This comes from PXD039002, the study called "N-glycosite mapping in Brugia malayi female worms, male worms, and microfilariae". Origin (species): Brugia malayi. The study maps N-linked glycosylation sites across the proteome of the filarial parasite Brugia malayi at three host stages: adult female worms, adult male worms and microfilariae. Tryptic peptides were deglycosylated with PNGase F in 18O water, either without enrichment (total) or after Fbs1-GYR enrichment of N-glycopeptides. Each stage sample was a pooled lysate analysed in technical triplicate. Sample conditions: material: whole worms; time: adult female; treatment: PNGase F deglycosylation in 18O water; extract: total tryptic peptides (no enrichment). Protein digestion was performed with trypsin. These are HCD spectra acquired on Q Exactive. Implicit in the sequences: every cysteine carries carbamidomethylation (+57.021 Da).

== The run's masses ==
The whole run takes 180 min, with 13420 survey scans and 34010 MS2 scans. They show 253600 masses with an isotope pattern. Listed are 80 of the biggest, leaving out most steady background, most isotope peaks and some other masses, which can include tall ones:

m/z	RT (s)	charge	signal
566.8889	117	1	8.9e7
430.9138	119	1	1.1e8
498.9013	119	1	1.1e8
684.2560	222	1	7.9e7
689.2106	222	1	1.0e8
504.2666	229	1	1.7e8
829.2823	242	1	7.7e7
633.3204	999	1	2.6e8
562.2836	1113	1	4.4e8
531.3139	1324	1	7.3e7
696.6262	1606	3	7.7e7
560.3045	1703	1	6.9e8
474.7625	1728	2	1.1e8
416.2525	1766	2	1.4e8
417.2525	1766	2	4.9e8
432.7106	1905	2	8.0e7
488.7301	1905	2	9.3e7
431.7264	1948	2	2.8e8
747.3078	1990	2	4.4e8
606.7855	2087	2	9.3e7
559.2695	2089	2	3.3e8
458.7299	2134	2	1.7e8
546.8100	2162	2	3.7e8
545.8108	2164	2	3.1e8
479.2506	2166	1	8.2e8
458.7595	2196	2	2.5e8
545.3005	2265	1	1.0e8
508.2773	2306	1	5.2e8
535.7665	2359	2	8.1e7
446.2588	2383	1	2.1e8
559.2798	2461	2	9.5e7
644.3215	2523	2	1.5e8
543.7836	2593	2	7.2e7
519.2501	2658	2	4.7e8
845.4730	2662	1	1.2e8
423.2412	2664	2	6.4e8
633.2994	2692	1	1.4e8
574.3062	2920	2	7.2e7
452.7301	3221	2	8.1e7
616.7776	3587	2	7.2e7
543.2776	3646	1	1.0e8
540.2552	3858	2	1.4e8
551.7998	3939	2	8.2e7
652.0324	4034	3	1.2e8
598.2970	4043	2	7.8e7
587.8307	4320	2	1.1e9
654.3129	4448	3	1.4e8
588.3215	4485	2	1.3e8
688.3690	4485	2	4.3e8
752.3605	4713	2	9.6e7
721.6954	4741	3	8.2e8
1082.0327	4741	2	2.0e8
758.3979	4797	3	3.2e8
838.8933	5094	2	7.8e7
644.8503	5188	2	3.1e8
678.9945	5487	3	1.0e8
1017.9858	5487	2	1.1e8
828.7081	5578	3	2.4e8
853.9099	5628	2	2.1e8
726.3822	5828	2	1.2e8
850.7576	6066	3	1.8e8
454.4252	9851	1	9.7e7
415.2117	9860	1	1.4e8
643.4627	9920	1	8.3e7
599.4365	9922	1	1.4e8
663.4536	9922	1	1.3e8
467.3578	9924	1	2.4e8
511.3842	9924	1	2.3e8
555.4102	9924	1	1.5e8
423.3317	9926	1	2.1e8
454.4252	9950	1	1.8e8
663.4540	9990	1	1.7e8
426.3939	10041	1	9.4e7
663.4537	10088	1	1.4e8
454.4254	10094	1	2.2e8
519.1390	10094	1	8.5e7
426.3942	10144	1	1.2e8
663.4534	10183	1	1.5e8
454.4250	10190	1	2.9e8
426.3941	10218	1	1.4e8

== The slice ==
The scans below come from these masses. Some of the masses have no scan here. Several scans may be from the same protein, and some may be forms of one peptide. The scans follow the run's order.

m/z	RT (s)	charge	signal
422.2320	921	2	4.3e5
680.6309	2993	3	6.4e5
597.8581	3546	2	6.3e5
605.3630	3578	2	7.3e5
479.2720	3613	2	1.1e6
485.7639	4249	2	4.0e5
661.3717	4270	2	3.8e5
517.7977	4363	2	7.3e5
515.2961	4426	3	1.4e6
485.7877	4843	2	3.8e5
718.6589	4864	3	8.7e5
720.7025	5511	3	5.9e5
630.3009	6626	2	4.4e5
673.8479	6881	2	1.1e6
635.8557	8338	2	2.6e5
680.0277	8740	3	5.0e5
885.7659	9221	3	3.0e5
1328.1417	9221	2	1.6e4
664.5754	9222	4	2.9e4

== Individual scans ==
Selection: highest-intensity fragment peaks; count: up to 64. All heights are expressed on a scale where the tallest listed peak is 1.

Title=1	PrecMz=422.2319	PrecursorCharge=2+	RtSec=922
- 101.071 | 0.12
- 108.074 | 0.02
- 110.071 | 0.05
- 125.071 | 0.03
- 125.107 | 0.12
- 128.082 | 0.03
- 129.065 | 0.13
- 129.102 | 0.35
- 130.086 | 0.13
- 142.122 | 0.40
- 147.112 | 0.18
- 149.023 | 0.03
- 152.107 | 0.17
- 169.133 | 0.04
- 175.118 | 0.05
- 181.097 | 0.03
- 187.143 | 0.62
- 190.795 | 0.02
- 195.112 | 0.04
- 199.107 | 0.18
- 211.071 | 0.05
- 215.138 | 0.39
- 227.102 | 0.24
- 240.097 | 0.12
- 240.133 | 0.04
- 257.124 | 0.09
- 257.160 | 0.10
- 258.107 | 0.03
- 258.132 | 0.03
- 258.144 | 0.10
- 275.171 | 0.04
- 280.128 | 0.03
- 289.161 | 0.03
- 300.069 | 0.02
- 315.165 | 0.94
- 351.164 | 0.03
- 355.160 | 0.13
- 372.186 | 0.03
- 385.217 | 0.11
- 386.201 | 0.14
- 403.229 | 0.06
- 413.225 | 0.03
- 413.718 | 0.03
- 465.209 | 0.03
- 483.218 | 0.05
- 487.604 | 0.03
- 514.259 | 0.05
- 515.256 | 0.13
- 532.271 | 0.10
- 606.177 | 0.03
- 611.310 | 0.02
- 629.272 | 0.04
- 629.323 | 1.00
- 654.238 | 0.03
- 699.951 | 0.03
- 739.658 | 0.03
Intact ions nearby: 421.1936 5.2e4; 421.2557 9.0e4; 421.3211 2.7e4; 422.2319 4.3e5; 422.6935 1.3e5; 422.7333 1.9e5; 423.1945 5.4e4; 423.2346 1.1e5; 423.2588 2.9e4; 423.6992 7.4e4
Matched peaks:
  147.112 y1
  275.171 y2
  403.229 y3
  532.271 y4
  629.323 y5
  315.165 y5++
  215.138 b2
  129.102 y1-H2O
  130.086 y1-NH3
  257.160 y2-H2O
  258.144 y2-NH3
  385.217 y3-H2O
  386.201 y3-NH3
  514.259 y4-H2O
  611.310 y5-H2O
  187.143 a2
  413.225 precursor-H2O++
  413.718 precursor-NH3++
  181.097 int. TP-H2O
  199.107 int. TP
  227.102 int. PE
  240.097 int. EQ-H2O
  257.124 int. QQ
  258.107 int. EQ
  355.160 int. PEQ
  483.218 int. PEQQ
  101.071 Imm-Q
Candidates: {"LTPEQQK": "medium", "ITPEQQK": "very low"}
These differ only by I and L, which have the same mass.
From: Mitochondrial import inner membrane translocase subunit (bma-tin-13, A0A1U7F4F0)

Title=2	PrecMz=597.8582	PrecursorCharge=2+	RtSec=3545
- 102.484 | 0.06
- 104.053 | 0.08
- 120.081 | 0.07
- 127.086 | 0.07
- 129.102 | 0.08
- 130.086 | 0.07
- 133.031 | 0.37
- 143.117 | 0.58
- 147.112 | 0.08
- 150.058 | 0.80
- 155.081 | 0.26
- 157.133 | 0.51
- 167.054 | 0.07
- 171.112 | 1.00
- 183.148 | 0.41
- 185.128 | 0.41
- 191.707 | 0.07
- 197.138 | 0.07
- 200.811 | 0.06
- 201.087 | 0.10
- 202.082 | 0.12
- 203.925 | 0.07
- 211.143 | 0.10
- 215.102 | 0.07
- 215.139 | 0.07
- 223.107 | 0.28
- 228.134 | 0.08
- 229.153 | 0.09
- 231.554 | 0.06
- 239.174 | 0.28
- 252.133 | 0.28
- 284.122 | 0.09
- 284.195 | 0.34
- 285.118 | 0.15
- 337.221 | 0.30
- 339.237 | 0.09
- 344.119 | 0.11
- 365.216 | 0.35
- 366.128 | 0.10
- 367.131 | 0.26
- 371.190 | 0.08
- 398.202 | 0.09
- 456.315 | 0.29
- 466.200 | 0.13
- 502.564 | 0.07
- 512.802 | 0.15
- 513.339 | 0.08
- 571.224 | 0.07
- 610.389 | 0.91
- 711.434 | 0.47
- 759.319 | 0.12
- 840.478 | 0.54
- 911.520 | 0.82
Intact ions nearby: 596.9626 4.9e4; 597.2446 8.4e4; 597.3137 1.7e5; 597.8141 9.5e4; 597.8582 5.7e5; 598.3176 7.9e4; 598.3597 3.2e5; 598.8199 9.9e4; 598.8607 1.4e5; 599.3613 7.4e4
Matched peaks:
  147.112 y1
  456.315 y4
  513.339 y5
  610.389 y6
  711.434 y7
  840.478 y8
  911.520 y9
  512.802 y10++
  171.112 b2
  284.195 b3
  129.102 y1-H2O
  130.086 y1-NH3
  229.153 y2-NH3
  337.221 b4-H2O
  143.117 a2
  127.086 int. PG-CO
  155.081 int. PG
  157.133 int. AI-CO
  183.148 int. PL-CO
  185.128 int. AI
  201.087 int. AE
  211.143 int. PL
  252.133 int. PGP
  365.216 int. PGPL
Candidates: {"VAIAETPGPLVK": "high"}
From: Hypothetical 111.2 kDa protein C05D11.1 in chromosome III, putative (Bm1978, A0A4E9F703)

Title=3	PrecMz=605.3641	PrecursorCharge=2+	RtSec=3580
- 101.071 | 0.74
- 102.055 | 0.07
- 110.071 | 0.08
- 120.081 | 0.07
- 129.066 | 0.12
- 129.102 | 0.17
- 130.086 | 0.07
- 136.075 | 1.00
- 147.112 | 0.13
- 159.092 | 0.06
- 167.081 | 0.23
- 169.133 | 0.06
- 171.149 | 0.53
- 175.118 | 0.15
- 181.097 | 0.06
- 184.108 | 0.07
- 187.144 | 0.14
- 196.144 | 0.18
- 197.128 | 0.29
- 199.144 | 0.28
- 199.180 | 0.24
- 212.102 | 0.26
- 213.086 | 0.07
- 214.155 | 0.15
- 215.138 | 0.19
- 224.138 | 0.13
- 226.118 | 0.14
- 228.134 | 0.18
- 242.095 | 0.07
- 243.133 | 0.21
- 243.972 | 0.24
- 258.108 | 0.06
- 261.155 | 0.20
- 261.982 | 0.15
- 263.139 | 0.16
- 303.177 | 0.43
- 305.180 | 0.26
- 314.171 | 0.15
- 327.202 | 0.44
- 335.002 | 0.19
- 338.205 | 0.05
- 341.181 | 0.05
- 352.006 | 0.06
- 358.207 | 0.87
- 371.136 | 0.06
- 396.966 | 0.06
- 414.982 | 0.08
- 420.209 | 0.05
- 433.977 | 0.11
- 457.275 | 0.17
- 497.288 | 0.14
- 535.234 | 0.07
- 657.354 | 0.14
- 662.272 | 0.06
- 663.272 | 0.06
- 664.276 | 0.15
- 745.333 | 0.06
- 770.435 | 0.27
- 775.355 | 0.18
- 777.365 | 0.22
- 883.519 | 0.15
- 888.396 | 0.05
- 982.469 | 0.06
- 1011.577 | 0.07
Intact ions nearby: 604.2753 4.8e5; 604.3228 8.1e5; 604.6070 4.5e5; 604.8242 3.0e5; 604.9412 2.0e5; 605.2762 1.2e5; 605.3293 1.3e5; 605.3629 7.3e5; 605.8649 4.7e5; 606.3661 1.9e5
Matched peaks:
  147.112 y1
  261.155 y2
  358.207 y3
  457.275 y4
  657.354 y6
  770.435 y7
  883.519 y8
  1011.577 y9
  199.144 b2
  327.202 b3
  129.102 y1-H2O
  130.086 y1-NH3
  341.181 y3-NH3
  497.288 y9-H2O++
  171.149 a2
  314.171 int. IEA
  101.071 Imm-Q
  102.055 Imm-E
Candidates: {"VVQIIEAVPNK": "high"}
From: Glycine--tRNA ligase (bma-gars-1, A0A0J9Y825)

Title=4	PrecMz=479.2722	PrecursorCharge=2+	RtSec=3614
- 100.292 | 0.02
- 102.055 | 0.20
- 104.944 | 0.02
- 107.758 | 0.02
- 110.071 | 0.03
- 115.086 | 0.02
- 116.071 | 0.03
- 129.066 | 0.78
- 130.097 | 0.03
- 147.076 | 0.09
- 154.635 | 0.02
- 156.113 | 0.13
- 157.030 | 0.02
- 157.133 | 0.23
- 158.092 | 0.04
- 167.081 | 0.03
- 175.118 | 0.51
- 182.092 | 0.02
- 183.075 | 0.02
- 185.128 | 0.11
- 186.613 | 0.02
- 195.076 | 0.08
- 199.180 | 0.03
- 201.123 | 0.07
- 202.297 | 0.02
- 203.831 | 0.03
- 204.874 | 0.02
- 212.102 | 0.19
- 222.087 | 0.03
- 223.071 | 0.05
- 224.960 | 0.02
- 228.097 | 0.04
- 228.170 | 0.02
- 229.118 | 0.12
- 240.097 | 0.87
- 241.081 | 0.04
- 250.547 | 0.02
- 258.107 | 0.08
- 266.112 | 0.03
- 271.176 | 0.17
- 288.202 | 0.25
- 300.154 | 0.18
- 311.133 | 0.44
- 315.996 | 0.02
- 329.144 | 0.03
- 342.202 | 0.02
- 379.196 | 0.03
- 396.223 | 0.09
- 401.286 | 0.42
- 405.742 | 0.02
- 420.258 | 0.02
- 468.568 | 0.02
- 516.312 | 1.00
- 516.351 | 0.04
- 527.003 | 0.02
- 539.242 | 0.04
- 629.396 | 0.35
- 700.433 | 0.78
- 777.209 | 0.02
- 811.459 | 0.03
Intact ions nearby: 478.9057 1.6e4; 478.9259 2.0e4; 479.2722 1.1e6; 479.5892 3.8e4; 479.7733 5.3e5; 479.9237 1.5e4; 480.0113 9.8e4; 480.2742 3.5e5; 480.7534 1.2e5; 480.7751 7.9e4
Matched peaks:
  175.118 y1
  288.202 y2
  401.286 y3
  516.312 y4
  629.396 y5
  700.433 y6
  258.107 b2
  329.144 b3
  158.092 y1-NH3
  271.176 y2-NH3
  811.459 y7-NH3
  405.742 y7-H2O++
  240.097 b2-H2O
  241.081 b2-NH3
  311.133 b3-H2O
  539.242 b5-H2O
  102.055 a1
  157.133 int. AI-CO
  185.128 int. AI
  201.123 int. ID-CO
  229.118 int. ID
  300.154 int. AID
  342.202 int. IDI
Candidates: {"EQAIDILR": "high"}
From: Proteasome subunit beta (Bma-pbs-7, A0A1U7F2K5)

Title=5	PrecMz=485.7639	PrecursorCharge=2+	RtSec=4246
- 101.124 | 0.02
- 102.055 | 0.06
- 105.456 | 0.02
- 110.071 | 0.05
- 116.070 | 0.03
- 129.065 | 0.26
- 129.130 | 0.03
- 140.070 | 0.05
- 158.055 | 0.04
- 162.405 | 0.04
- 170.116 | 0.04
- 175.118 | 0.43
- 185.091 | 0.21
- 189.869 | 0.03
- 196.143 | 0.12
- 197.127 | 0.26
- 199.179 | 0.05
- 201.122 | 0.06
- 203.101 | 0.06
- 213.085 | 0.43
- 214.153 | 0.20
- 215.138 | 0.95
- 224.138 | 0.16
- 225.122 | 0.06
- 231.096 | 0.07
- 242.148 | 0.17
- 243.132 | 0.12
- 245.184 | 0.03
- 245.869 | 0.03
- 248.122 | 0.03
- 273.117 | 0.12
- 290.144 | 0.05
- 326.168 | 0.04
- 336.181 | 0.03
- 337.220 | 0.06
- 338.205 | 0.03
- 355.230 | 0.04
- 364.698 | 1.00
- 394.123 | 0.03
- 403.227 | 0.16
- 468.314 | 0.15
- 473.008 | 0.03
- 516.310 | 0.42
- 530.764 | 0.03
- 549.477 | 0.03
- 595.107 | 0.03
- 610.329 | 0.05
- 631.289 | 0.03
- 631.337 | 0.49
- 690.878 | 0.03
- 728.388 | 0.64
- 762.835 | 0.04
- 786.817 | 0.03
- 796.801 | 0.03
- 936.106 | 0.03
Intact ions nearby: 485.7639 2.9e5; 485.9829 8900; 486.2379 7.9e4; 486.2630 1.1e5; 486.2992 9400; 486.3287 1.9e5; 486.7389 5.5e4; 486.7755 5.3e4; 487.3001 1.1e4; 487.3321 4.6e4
Matched peaks:
  175.118 y1
  290.144 y2
  403.227 y3
  516.310 y4
  631.337 y5
  728.388 y6
  364.698 y6++
  243.132 b2
  273.117 y2-NH3
  225.122 b2-H2O
  102.055 a1
  215.138 a2
  185.091 int. PD-CO
  213.085 int. PD
  326.168 int. IPD
Candidates: {"EIPDLLDR": "high"}
From: BMA-TTLL-12 (Bma-ttll-12, A0A0K0J8I0)

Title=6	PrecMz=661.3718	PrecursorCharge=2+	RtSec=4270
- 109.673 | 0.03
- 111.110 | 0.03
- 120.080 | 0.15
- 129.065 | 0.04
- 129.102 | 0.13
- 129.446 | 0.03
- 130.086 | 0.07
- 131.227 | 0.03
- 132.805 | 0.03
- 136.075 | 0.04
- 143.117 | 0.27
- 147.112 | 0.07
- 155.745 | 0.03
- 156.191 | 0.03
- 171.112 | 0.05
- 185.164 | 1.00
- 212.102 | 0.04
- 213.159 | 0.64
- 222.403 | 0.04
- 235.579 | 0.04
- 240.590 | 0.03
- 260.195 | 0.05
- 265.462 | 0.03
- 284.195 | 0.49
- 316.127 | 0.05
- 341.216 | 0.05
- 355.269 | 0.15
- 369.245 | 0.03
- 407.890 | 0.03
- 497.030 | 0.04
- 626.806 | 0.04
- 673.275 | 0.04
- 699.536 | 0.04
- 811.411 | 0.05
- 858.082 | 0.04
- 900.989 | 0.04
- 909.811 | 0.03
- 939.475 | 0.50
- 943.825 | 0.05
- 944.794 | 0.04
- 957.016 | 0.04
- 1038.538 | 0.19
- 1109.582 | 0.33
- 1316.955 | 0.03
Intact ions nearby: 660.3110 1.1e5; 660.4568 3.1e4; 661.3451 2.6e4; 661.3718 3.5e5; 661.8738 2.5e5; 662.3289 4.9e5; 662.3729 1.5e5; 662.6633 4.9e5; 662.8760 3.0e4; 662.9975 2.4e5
Matched peaks:
  147.112 y1
  260.195 y2
  811.411 y7
  939.475 y9
  1038.538 y10
  1109.582 y11
  213.159 b2
  284.195 b3
  129.102 y1-H2O
  130.086 y1-NH3
  185.164 a2
  129.065 int. GA
  143.117 int. AV-CO
  171.112 int. AV
  341.216 int. IAVG
  120.080 Imm-F
Candidates: {"VIAVGATESSFLK": "high"}
From: Hypothetical 111.2 kDa protein C05D11.1 in chromosome III, putative (Bm1978, A0A4E9F703)

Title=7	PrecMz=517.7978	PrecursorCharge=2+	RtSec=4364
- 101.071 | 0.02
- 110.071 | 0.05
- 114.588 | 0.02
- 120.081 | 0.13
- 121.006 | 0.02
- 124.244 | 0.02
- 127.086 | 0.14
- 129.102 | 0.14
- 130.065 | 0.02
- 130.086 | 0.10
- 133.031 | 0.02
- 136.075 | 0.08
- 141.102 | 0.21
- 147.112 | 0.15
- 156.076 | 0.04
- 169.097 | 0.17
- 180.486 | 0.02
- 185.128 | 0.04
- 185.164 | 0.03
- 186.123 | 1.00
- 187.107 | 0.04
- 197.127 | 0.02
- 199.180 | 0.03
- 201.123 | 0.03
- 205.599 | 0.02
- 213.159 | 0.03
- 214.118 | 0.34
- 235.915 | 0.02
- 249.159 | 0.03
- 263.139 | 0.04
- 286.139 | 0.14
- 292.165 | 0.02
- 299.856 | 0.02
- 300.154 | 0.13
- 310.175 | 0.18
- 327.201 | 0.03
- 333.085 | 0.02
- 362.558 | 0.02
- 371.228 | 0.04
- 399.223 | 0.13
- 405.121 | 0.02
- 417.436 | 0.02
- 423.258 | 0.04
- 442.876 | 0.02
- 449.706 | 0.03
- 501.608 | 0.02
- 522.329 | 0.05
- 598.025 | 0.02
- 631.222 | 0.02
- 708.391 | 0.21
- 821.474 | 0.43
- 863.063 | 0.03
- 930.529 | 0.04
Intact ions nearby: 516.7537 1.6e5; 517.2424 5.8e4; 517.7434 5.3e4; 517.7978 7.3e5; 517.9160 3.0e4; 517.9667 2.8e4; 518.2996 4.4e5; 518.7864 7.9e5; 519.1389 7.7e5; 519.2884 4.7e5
Matched peaks:
  147.112 y1
  310.175 y2
  423.258 y3
  522.329 y4
  708.391 y6
  821.474 y7
  214.118 b2
  327.201 b3
  129.102 y1-H2O
  130.086 y1-NH3
  292.165 y2-H2O
  186.123 a2
  185.128 int. IA
  185.164 int. VI-CO
  213.159 int. VI
  286.139 int. ADV
  300.154 int. IAD
  399.223 int. VIAD
  136.075 Imm-Y
Candidates: {"NVIADVLYK": "high"}
From: BMA-LPR-5 (Bma-lpr-5, A0A7I4KND1)

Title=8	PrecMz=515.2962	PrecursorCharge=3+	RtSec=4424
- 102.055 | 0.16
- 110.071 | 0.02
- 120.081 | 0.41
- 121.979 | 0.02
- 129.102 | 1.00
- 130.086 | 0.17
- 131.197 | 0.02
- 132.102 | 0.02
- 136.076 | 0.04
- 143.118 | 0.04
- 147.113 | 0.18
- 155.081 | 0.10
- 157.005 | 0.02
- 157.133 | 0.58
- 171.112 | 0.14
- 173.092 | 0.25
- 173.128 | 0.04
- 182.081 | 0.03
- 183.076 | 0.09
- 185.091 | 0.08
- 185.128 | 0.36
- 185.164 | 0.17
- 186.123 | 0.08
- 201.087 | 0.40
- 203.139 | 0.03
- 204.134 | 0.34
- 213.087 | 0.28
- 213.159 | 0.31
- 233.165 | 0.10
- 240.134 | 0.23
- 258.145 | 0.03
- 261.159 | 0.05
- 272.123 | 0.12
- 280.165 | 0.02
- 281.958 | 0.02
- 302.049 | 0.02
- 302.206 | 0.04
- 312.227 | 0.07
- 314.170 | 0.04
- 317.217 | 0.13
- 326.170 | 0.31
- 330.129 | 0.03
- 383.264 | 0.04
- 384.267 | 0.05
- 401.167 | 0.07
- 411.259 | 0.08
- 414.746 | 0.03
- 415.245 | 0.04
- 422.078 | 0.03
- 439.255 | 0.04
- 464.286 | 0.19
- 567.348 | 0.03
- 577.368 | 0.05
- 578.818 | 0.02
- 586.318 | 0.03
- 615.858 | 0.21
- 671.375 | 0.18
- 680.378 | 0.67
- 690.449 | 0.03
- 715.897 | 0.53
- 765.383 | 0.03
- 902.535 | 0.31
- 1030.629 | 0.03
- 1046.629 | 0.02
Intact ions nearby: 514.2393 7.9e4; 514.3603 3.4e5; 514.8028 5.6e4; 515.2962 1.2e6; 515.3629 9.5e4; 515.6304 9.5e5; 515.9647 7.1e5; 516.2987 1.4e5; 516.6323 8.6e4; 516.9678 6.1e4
Matched peaks:
  147.113 y1
  204.134 y2
  317.217 y3
  464.286 y4
  577.368 y5
  690.449 y6
  902.535 y8
  1030.629 y9
  615.858 y11++
  680.378 y12++
  715.897 y13++
  185.128 b2
  314.170 b3
  129.102 y1-H2O
  130.086 y1-NH3
  186.123 y2-H2O
  671.375 y12-H2O++
  157.133 a2
  143.118 int. LG-CO
  171.112 int. LG
  173.092 int. AE-CO
  183.076 int. AE-H2O
  185.091 int. PD-CO
  201.087 int. AE
  213.087 int. PD
  233.165 int. IF-CO
  240.134 int. EK-H2O
  258.145 int. EK
  261.159 int. IF
  272.123 int. AEA
  326.170 int. PDL
  330.129 int. EAE
  401.167 int. AEAE
  439.255 int. PDLI
  586.318 int. PDLIF
  102.055 Imm-E
  120.081 Imm-F
Candidates: {"IAEAEKPDLIFLGK": "high"}
From: Electron transfer flavoprotein subunit beta (Bm14024, A0A0J9XNB9)

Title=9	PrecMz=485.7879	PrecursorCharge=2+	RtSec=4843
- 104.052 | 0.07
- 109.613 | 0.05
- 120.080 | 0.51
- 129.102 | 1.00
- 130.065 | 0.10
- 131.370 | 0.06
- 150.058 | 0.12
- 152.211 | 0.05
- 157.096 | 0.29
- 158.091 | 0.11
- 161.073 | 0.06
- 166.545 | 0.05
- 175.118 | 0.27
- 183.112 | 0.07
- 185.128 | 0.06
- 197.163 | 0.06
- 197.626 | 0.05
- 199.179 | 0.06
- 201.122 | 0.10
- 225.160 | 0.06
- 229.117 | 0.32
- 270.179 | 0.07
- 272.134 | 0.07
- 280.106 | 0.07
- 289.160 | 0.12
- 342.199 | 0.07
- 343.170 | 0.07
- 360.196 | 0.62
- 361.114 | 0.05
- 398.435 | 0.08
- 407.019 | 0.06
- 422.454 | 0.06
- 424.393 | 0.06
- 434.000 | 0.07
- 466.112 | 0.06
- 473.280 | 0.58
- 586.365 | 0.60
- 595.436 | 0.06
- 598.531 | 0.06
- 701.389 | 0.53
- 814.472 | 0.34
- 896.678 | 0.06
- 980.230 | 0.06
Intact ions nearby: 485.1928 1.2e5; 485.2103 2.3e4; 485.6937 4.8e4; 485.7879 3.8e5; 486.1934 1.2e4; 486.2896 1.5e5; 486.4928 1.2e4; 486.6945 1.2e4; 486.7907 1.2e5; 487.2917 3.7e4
Matched peaks:
  175.118 y1
  289.160 y2
  360.196 y3
  473.280 y4
  586.365 y5
  701.389 y6
  814.472 y7
  157.096 b2
  270.179 b3
  158.091 y1-NH3
  272.134 y2-NH3
  343.170 y3-NH3
  129.102 a2
  185.128 int. IA
  201.122 int. LD-CO
  229.117 int. LD
  342.199 int. LDL
Candidates: {"GVLDLIANR": "high"}
From: Hypothetical 111.2 kDa protein C05D11.1 in chromosome III, putative (Bm1978, A0A4E9F703)

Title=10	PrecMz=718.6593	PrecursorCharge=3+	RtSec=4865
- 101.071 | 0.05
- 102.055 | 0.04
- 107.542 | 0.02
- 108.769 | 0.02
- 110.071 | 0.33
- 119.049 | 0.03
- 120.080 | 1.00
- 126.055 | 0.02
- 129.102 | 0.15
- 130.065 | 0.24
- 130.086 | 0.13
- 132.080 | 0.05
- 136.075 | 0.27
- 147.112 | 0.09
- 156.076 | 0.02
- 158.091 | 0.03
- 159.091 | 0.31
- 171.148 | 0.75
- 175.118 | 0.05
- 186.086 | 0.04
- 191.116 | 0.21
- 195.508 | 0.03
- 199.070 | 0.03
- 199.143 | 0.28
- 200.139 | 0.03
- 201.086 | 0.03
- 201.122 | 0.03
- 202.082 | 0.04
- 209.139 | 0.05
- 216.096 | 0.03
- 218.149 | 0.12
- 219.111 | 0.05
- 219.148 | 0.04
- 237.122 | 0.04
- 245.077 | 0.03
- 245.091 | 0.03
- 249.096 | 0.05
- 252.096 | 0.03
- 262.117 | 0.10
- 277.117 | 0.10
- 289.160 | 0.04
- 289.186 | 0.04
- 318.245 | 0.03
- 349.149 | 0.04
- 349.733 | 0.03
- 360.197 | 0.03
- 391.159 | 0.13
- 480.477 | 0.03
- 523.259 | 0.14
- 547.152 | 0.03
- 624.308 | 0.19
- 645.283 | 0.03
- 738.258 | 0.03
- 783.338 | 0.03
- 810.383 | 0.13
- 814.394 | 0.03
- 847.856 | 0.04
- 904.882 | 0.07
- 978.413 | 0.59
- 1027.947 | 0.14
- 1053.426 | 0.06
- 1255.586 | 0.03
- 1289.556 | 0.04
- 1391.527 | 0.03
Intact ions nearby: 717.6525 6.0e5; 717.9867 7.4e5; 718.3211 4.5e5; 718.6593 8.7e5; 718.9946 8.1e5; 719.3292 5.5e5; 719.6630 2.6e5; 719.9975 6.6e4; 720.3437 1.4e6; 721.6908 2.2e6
Matched peaks:
  147.112 y1
  218.149 y2
  289.186 y3
  1053.426 y9
  1289.556 y11
  645.283 y11++
  783.338 y13++
  847.856 y14++
  904.882 y15++
  978.413 y16++
  1027.947 y17++
  199.143 b2
  129.102 y1-H2O
  130.086 y1-NH3
  200.139 y2-H2O
  201.122 y2-NH3
  171.148 a2
  201.086 int. EA
  245.077 int. DE
  262.117 int. FN
  277.117 int. EF
  391.159 int. FNE
  102.055 Imm-E
  110.071 Imm-H
  120.080 Imm-F
Candidates: {"VVFNEFEHVDEDEFEAAK": "high"}
From: Hypothetical 111.2 kDa protein C05D11.1 in chromosome III, putative (Bm1978, A0A4E9F703)

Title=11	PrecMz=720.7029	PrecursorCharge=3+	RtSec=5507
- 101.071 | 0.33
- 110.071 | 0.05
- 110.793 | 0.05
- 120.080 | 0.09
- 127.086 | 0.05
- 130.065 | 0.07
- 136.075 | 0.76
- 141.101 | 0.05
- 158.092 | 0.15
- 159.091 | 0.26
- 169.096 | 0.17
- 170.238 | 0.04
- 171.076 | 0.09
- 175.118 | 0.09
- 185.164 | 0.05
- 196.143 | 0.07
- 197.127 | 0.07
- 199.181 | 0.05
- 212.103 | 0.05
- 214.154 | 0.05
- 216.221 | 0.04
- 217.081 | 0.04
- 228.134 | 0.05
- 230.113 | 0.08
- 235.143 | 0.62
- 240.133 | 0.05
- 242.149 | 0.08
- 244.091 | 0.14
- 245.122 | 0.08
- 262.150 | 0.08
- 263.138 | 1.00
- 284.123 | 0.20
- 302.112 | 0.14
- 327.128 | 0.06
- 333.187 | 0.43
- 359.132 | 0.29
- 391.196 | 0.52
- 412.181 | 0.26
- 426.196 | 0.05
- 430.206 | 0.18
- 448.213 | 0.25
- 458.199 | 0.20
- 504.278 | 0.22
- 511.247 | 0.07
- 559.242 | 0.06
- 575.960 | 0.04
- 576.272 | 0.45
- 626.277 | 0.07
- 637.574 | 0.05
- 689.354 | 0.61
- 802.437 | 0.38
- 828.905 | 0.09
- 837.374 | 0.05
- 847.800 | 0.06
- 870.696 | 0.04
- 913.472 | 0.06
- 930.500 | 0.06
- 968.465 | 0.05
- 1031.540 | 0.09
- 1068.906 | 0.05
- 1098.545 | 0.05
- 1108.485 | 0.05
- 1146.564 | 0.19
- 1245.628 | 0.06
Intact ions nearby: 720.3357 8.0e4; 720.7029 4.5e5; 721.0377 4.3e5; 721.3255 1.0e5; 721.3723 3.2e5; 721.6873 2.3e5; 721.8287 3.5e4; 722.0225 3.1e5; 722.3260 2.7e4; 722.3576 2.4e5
Matched peaks:
  175.118 y1
  262.150 y2
  333.187 y3
  448.213 y4
  576.272 y5
  689.354 y6
  802.437 y7
  930.500 y8
  1031.540 y9
  1146.564 y10
  1245.628 y11
  828.905 y15++
  263.138 b2
  391.196 b3
  504.278 b4
  158.092 y1-NH3
  245.122 y2-NH3
  430.206 y4-H2O
  559.242 y5-NH3
  913.472 y8-NH3
  235.143 a2
  141.101 int. PA-CO
  169.096 int. PA
  212.103 int. TQ-H2O
  214.154 int. QL-CO
  217.081 int. DT
  228.134 int. VQ
  230.113 int. TQ
  242.149 int. QL
  244.091 int. DQ
  284.123 int. PAD
  412.181 int. PADQ
  511.247 int. PADQV
  626.277 int. PADQVD
  101.071 Imm-Q
  136.075 Imm-Y
Candidates: {"YVQLPADQVDTQLLQDASR": "high"}
From: U6 snRNA-associated Sm-like protein LSm2 (Bma-gut-2, A0A4E9F460)

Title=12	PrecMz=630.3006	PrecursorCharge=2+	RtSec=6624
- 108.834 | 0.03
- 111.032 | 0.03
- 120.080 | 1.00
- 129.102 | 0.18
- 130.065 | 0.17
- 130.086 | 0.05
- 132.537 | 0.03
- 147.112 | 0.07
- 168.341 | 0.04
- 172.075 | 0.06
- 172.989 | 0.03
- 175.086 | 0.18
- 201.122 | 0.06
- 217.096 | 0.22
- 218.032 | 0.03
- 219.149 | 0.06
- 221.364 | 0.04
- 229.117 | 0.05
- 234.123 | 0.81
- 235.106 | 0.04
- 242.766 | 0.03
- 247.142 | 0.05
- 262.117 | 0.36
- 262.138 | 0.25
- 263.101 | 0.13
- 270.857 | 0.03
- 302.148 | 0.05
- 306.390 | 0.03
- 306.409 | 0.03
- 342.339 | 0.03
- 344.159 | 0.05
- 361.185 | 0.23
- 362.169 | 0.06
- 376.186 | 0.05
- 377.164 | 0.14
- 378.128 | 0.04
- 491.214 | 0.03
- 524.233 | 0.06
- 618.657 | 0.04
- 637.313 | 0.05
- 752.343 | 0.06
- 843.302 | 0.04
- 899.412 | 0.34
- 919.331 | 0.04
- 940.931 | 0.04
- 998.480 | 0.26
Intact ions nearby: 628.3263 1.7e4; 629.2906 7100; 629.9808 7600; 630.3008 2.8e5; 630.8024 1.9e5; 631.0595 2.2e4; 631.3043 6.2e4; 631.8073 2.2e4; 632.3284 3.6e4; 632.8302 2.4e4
Matched peaks:
  147.112 y1
  262.138 y2
  377.164 y3
  524.233 y4
  637.313 y5
  752.343 y6
  899.412 y7
  998.480 y8
  262.117 b2
  361.185 b3
  129.102 y1-H2O
  130.086 y1-NH3
  344.159 b3-NH3
  234.123 a2
  201.122 int. DL-CO
  219.149 int. FV-CO
  229.117 int. DL
  235.106 int. FD-CO
  247.142 int. FV
  263.101 int. FD
  362.169 int. VFD
  376.186 int. FDL
  378.128 int. FDD
  491.214 int. DLFD
  120.080 Imm-F
Candidates: {"NFVFDLFDDK": "high"}
From: Hypothetical 111.2 kDa protein C05D11.1 in chromosome III, putative (Bm1978, A0A4E9F703)

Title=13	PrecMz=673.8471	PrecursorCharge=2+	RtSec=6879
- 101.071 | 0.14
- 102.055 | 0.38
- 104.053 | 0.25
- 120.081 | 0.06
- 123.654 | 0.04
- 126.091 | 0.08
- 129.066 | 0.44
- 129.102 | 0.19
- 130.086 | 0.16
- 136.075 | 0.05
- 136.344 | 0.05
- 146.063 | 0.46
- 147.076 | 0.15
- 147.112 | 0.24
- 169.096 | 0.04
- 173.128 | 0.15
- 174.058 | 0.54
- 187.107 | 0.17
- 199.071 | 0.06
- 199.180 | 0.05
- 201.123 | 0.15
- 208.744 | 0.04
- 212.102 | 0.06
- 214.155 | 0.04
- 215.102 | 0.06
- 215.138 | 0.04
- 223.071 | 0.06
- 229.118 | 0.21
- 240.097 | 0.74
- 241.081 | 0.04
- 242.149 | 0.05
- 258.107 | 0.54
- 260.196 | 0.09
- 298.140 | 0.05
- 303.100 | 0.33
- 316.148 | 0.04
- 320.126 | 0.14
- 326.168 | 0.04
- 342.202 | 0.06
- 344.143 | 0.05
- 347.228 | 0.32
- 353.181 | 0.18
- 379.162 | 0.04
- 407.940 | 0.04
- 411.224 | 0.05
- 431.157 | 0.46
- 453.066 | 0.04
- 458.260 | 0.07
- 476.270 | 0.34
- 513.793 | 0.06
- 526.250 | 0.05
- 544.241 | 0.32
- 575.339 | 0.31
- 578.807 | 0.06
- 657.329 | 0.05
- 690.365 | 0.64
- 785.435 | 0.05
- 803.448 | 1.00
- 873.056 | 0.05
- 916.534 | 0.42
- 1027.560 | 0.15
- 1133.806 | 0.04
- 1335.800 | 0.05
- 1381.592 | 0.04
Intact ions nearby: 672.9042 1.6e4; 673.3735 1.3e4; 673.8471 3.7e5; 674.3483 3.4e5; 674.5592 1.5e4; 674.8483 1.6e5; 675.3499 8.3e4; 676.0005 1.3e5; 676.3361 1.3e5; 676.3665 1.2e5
Matched peaks:
  147.112 y1
  260.196 y2
  347.228 y3
  476.270 y4
  575.339 y5
  690.365 y6
  803.448 y7
  916.534 y8
  174.058 b1
  303.100 b2
  431.157 b3
  544.241 b4
  657.329 b5
  129.102 y1-H2O
  130.086 y1-NH3
  458.260 y4-H2O
  785.435 y7-H2O
  1027.560 y9-NH3
  513.793 y9-H2O++
  578.807 y10-NH3++
  146.063 a1
  173.128 int. SL-CO
  187.107 int. DV-CO
  201.123 int. SL
  214.155 int. QI-CO
  215.102 int. DV
  229.118 int. LD
  240.097 int. EQ-H2O
  242.149 int. QI
  258.107 int. EQ
  298.140 int. VES-H2O
  316.148 int. VES
  342.202 int. ILD
  344.143 int. DVE
  101.071 Imm-Q
  102.055 Imm-E
  104.053 Imm-M
Candidates: {"[+42.0106]-MEQILDVESLK": "high"}
From: Mitochondrial import inner membrane translocase subunit (bma-tin-13, A0A1U7F4F0)

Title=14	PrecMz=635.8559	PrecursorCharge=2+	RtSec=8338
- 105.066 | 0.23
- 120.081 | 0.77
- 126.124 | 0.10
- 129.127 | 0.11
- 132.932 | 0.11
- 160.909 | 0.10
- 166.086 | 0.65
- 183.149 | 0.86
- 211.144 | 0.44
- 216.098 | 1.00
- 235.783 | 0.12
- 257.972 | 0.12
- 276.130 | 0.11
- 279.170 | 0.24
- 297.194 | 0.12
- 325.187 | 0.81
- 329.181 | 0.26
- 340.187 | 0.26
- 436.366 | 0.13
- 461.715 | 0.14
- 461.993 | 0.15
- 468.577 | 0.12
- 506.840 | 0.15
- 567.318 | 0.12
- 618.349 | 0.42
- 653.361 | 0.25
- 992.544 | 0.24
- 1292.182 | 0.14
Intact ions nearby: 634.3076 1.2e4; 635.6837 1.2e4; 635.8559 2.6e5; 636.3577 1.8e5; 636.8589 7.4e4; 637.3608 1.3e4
Matched peaks: -
Candidates: no confident match

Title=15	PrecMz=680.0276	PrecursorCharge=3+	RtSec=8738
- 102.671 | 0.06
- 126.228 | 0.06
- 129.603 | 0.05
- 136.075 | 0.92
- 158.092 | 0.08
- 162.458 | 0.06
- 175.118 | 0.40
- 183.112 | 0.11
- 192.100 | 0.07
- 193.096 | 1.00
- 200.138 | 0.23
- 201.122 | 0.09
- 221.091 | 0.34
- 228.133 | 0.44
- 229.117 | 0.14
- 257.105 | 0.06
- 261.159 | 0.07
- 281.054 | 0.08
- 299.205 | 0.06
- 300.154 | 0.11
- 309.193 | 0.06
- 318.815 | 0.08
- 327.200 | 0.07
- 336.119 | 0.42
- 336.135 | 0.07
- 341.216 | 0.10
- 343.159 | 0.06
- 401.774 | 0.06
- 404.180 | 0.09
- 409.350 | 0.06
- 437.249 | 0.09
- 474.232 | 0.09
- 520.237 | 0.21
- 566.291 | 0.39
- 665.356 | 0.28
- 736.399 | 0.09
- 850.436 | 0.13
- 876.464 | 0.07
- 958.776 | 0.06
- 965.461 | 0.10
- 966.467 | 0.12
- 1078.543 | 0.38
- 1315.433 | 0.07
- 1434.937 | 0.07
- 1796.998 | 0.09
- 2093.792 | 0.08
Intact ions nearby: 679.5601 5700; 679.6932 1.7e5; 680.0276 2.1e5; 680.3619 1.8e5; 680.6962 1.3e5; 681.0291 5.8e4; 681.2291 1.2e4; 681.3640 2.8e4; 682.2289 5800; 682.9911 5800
Matched peaks:
  175.118 y1
  437.249 y3
  566.291 y4
  665.356 y5
  736.399 y6
  850.436 y7
  965.461 y8
  1078.543 y9
  221.091 b2
  336.119 b3
  520.237 b5
  158.092 y1-NH3
  474.232 y8-H2O++
  193.096 a2
  200.138 int. IN-CO
  201.122 int. LD-CO
  228.133 int. IN
  229.117 int. LD
  300.154 int. DAL
  327.200 int. NLV
  341.216 int. LIN
  343.159 int. LDN
  136.075 Imm-Y
  966.467 y8 isotope
Candidates: {"GYDALINLVLDNAVEYVR at M+1": "high"}
From: U6 snRNA-associated Sm-like protein LSm7 (bma-lsm-7, A0A0J9XPL7)

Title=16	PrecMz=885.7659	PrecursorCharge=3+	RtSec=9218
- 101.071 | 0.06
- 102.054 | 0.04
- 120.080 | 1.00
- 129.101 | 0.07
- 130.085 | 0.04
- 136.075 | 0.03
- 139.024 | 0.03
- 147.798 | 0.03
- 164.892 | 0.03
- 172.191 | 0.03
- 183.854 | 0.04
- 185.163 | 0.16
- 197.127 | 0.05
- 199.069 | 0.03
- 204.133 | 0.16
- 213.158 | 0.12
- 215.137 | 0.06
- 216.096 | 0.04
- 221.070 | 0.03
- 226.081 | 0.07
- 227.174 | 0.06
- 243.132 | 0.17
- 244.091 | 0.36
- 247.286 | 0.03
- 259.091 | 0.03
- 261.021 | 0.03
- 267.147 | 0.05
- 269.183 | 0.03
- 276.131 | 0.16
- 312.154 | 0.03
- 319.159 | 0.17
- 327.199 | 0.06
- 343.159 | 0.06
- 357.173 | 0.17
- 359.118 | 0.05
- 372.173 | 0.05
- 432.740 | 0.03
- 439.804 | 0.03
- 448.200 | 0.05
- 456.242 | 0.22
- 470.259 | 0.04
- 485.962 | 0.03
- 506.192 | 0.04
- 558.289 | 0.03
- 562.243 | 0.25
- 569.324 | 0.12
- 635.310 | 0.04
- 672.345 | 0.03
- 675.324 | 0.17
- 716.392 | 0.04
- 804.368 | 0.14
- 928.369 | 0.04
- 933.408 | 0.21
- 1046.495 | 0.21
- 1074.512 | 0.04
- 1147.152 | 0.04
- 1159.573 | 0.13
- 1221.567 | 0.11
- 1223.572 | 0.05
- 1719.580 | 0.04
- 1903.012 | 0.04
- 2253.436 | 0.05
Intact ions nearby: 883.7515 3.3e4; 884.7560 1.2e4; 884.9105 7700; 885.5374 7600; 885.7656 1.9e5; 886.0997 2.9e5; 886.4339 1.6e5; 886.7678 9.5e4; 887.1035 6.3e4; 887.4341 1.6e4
Matched peaks:
  204.133 y2
  319.159 y3
  448.200 y4
  562.243 y5
  675.324 y6
  804.368 y7
  933.408 y8
  1046.495 y9
  1159.573 y10
  213.158 b2
  327.199 b3
  456.242 b4
  569.324 b5
  716.392 b6
  1221.567 b11
  129.101 y1-H2O
  130.085 y1-NH3
  635.310 y11-H2O++
  185.163 a2
  215.137 int. EI-CO
  216.096 int. NE-CO
  226.081 int. NE-H2O
  227.174 int. IL
  243.132 int. EI
  244.091 int. NE
  259.091 int. EE
  276.131 int. FQ
  343.159 int. VNE
  357.173 int. NEI
  359.118 int. NED
  372.173 int. LEE
  101.071 Imm-Q
  102.054 Imm-E
  120.080 Imm-F
Candidates: {"LVNEIFDAGDFFQILEEINEDGK": "high"}
From: BMA-TTLL-12 (Bma-ttll-12, A0A0K0J8I0)

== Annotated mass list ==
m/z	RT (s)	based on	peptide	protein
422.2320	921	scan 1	LTPEQQK (I or L uncertain)	bma-tin-13
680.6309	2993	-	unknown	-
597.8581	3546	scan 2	VAIAETPGPLVK	Hypothetical 111.2 kDa protein C05D11.1 in chromosome III, putative (A0A4E9F703)
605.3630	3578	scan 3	VVQIIEAVPNK	bma-gars-1
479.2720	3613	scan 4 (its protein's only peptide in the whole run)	EQAIDILR	Bma-pbs-7 (rests on one peptide)
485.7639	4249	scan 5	EIPDLLDR	Bma-ttll-12
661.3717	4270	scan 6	VIAVGATESSFLK	Hypothetical 111.2 kDa protein C05D11.1 in chromosome III, putative (A0A4E9F703)
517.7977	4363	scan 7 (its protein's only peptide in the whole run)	NVIADVLYK	Bma-lpr-5 (rests on one peptide)
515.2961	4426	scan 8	IAEAEKPDLIFLGK	Electron transfer flavoprotein subunit beta (A0A0J9XNB9)
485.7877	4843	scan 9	GVLDLIANR	Hypothetical 111.2 kDa protein C05D11.1 in chromosome III, putative (A0A4E9F703)
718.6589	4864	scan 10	VVFNEFEHVDEDEFEAAK	Hypothetical 111.2 kDa protein C05D11.1 in chromosome III, putative (A0A4E9F703)
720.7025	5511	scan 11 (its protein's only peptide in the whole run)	YVQLPADQVDTQLLQDASR	Bma-gut-2 (rests on one peptide)
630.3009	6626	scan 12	NFVFDLFDDK	Hypothetical 111.2 kDa protein C05D11.1 in chromosome III, putative (A0A4E9F703)
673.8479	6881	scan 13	[+42.0106]-MEQILDVESLK	bma-tin-13
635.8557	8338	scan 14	unknown	-
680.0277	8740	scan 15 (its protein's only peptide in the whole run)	GYDALINLVLDNAVEYVR at M+1	bma-lsm-7 (rests on one peptide)
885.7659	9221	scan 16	LVNEIFDAGDFFQILEEINEDGK	Bma-ttll-12
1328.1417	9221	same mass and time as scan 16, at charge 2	LVNEIFDAGDFFQILEEINEDGK	Bma-ttll-12
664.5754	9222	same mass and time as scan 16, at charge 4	LVNEIFDAGDFFQILEEINEDGK	Bma-ttll-12

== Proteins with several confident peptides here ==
- Scans 1 and 13: 2 peptides of Mitochondrial import inner membrane translocase subunit (bma-tin-13, A0A1U7F4F0). These scans cover residues 1-11 and 13-19 of its 98 residues.
- Scans 2, 6, 9, 10 and 12: 5 peptides of Hypothetical 111.2 kDa protein C05D11.1 in chromosome III, putative (Bm1978, A0A4E9F703). These scans cover residues 66-77, 111-119, 816-828, 903-920 and 975-984 of its 1020 residues.
- Scans 5 and 16: 2 peptides of BMA-TTLL-12 (Bma-ttll-12, A0A0K0J8I0). These scans cover residues 39-61 and 100-107 of its 718 residues.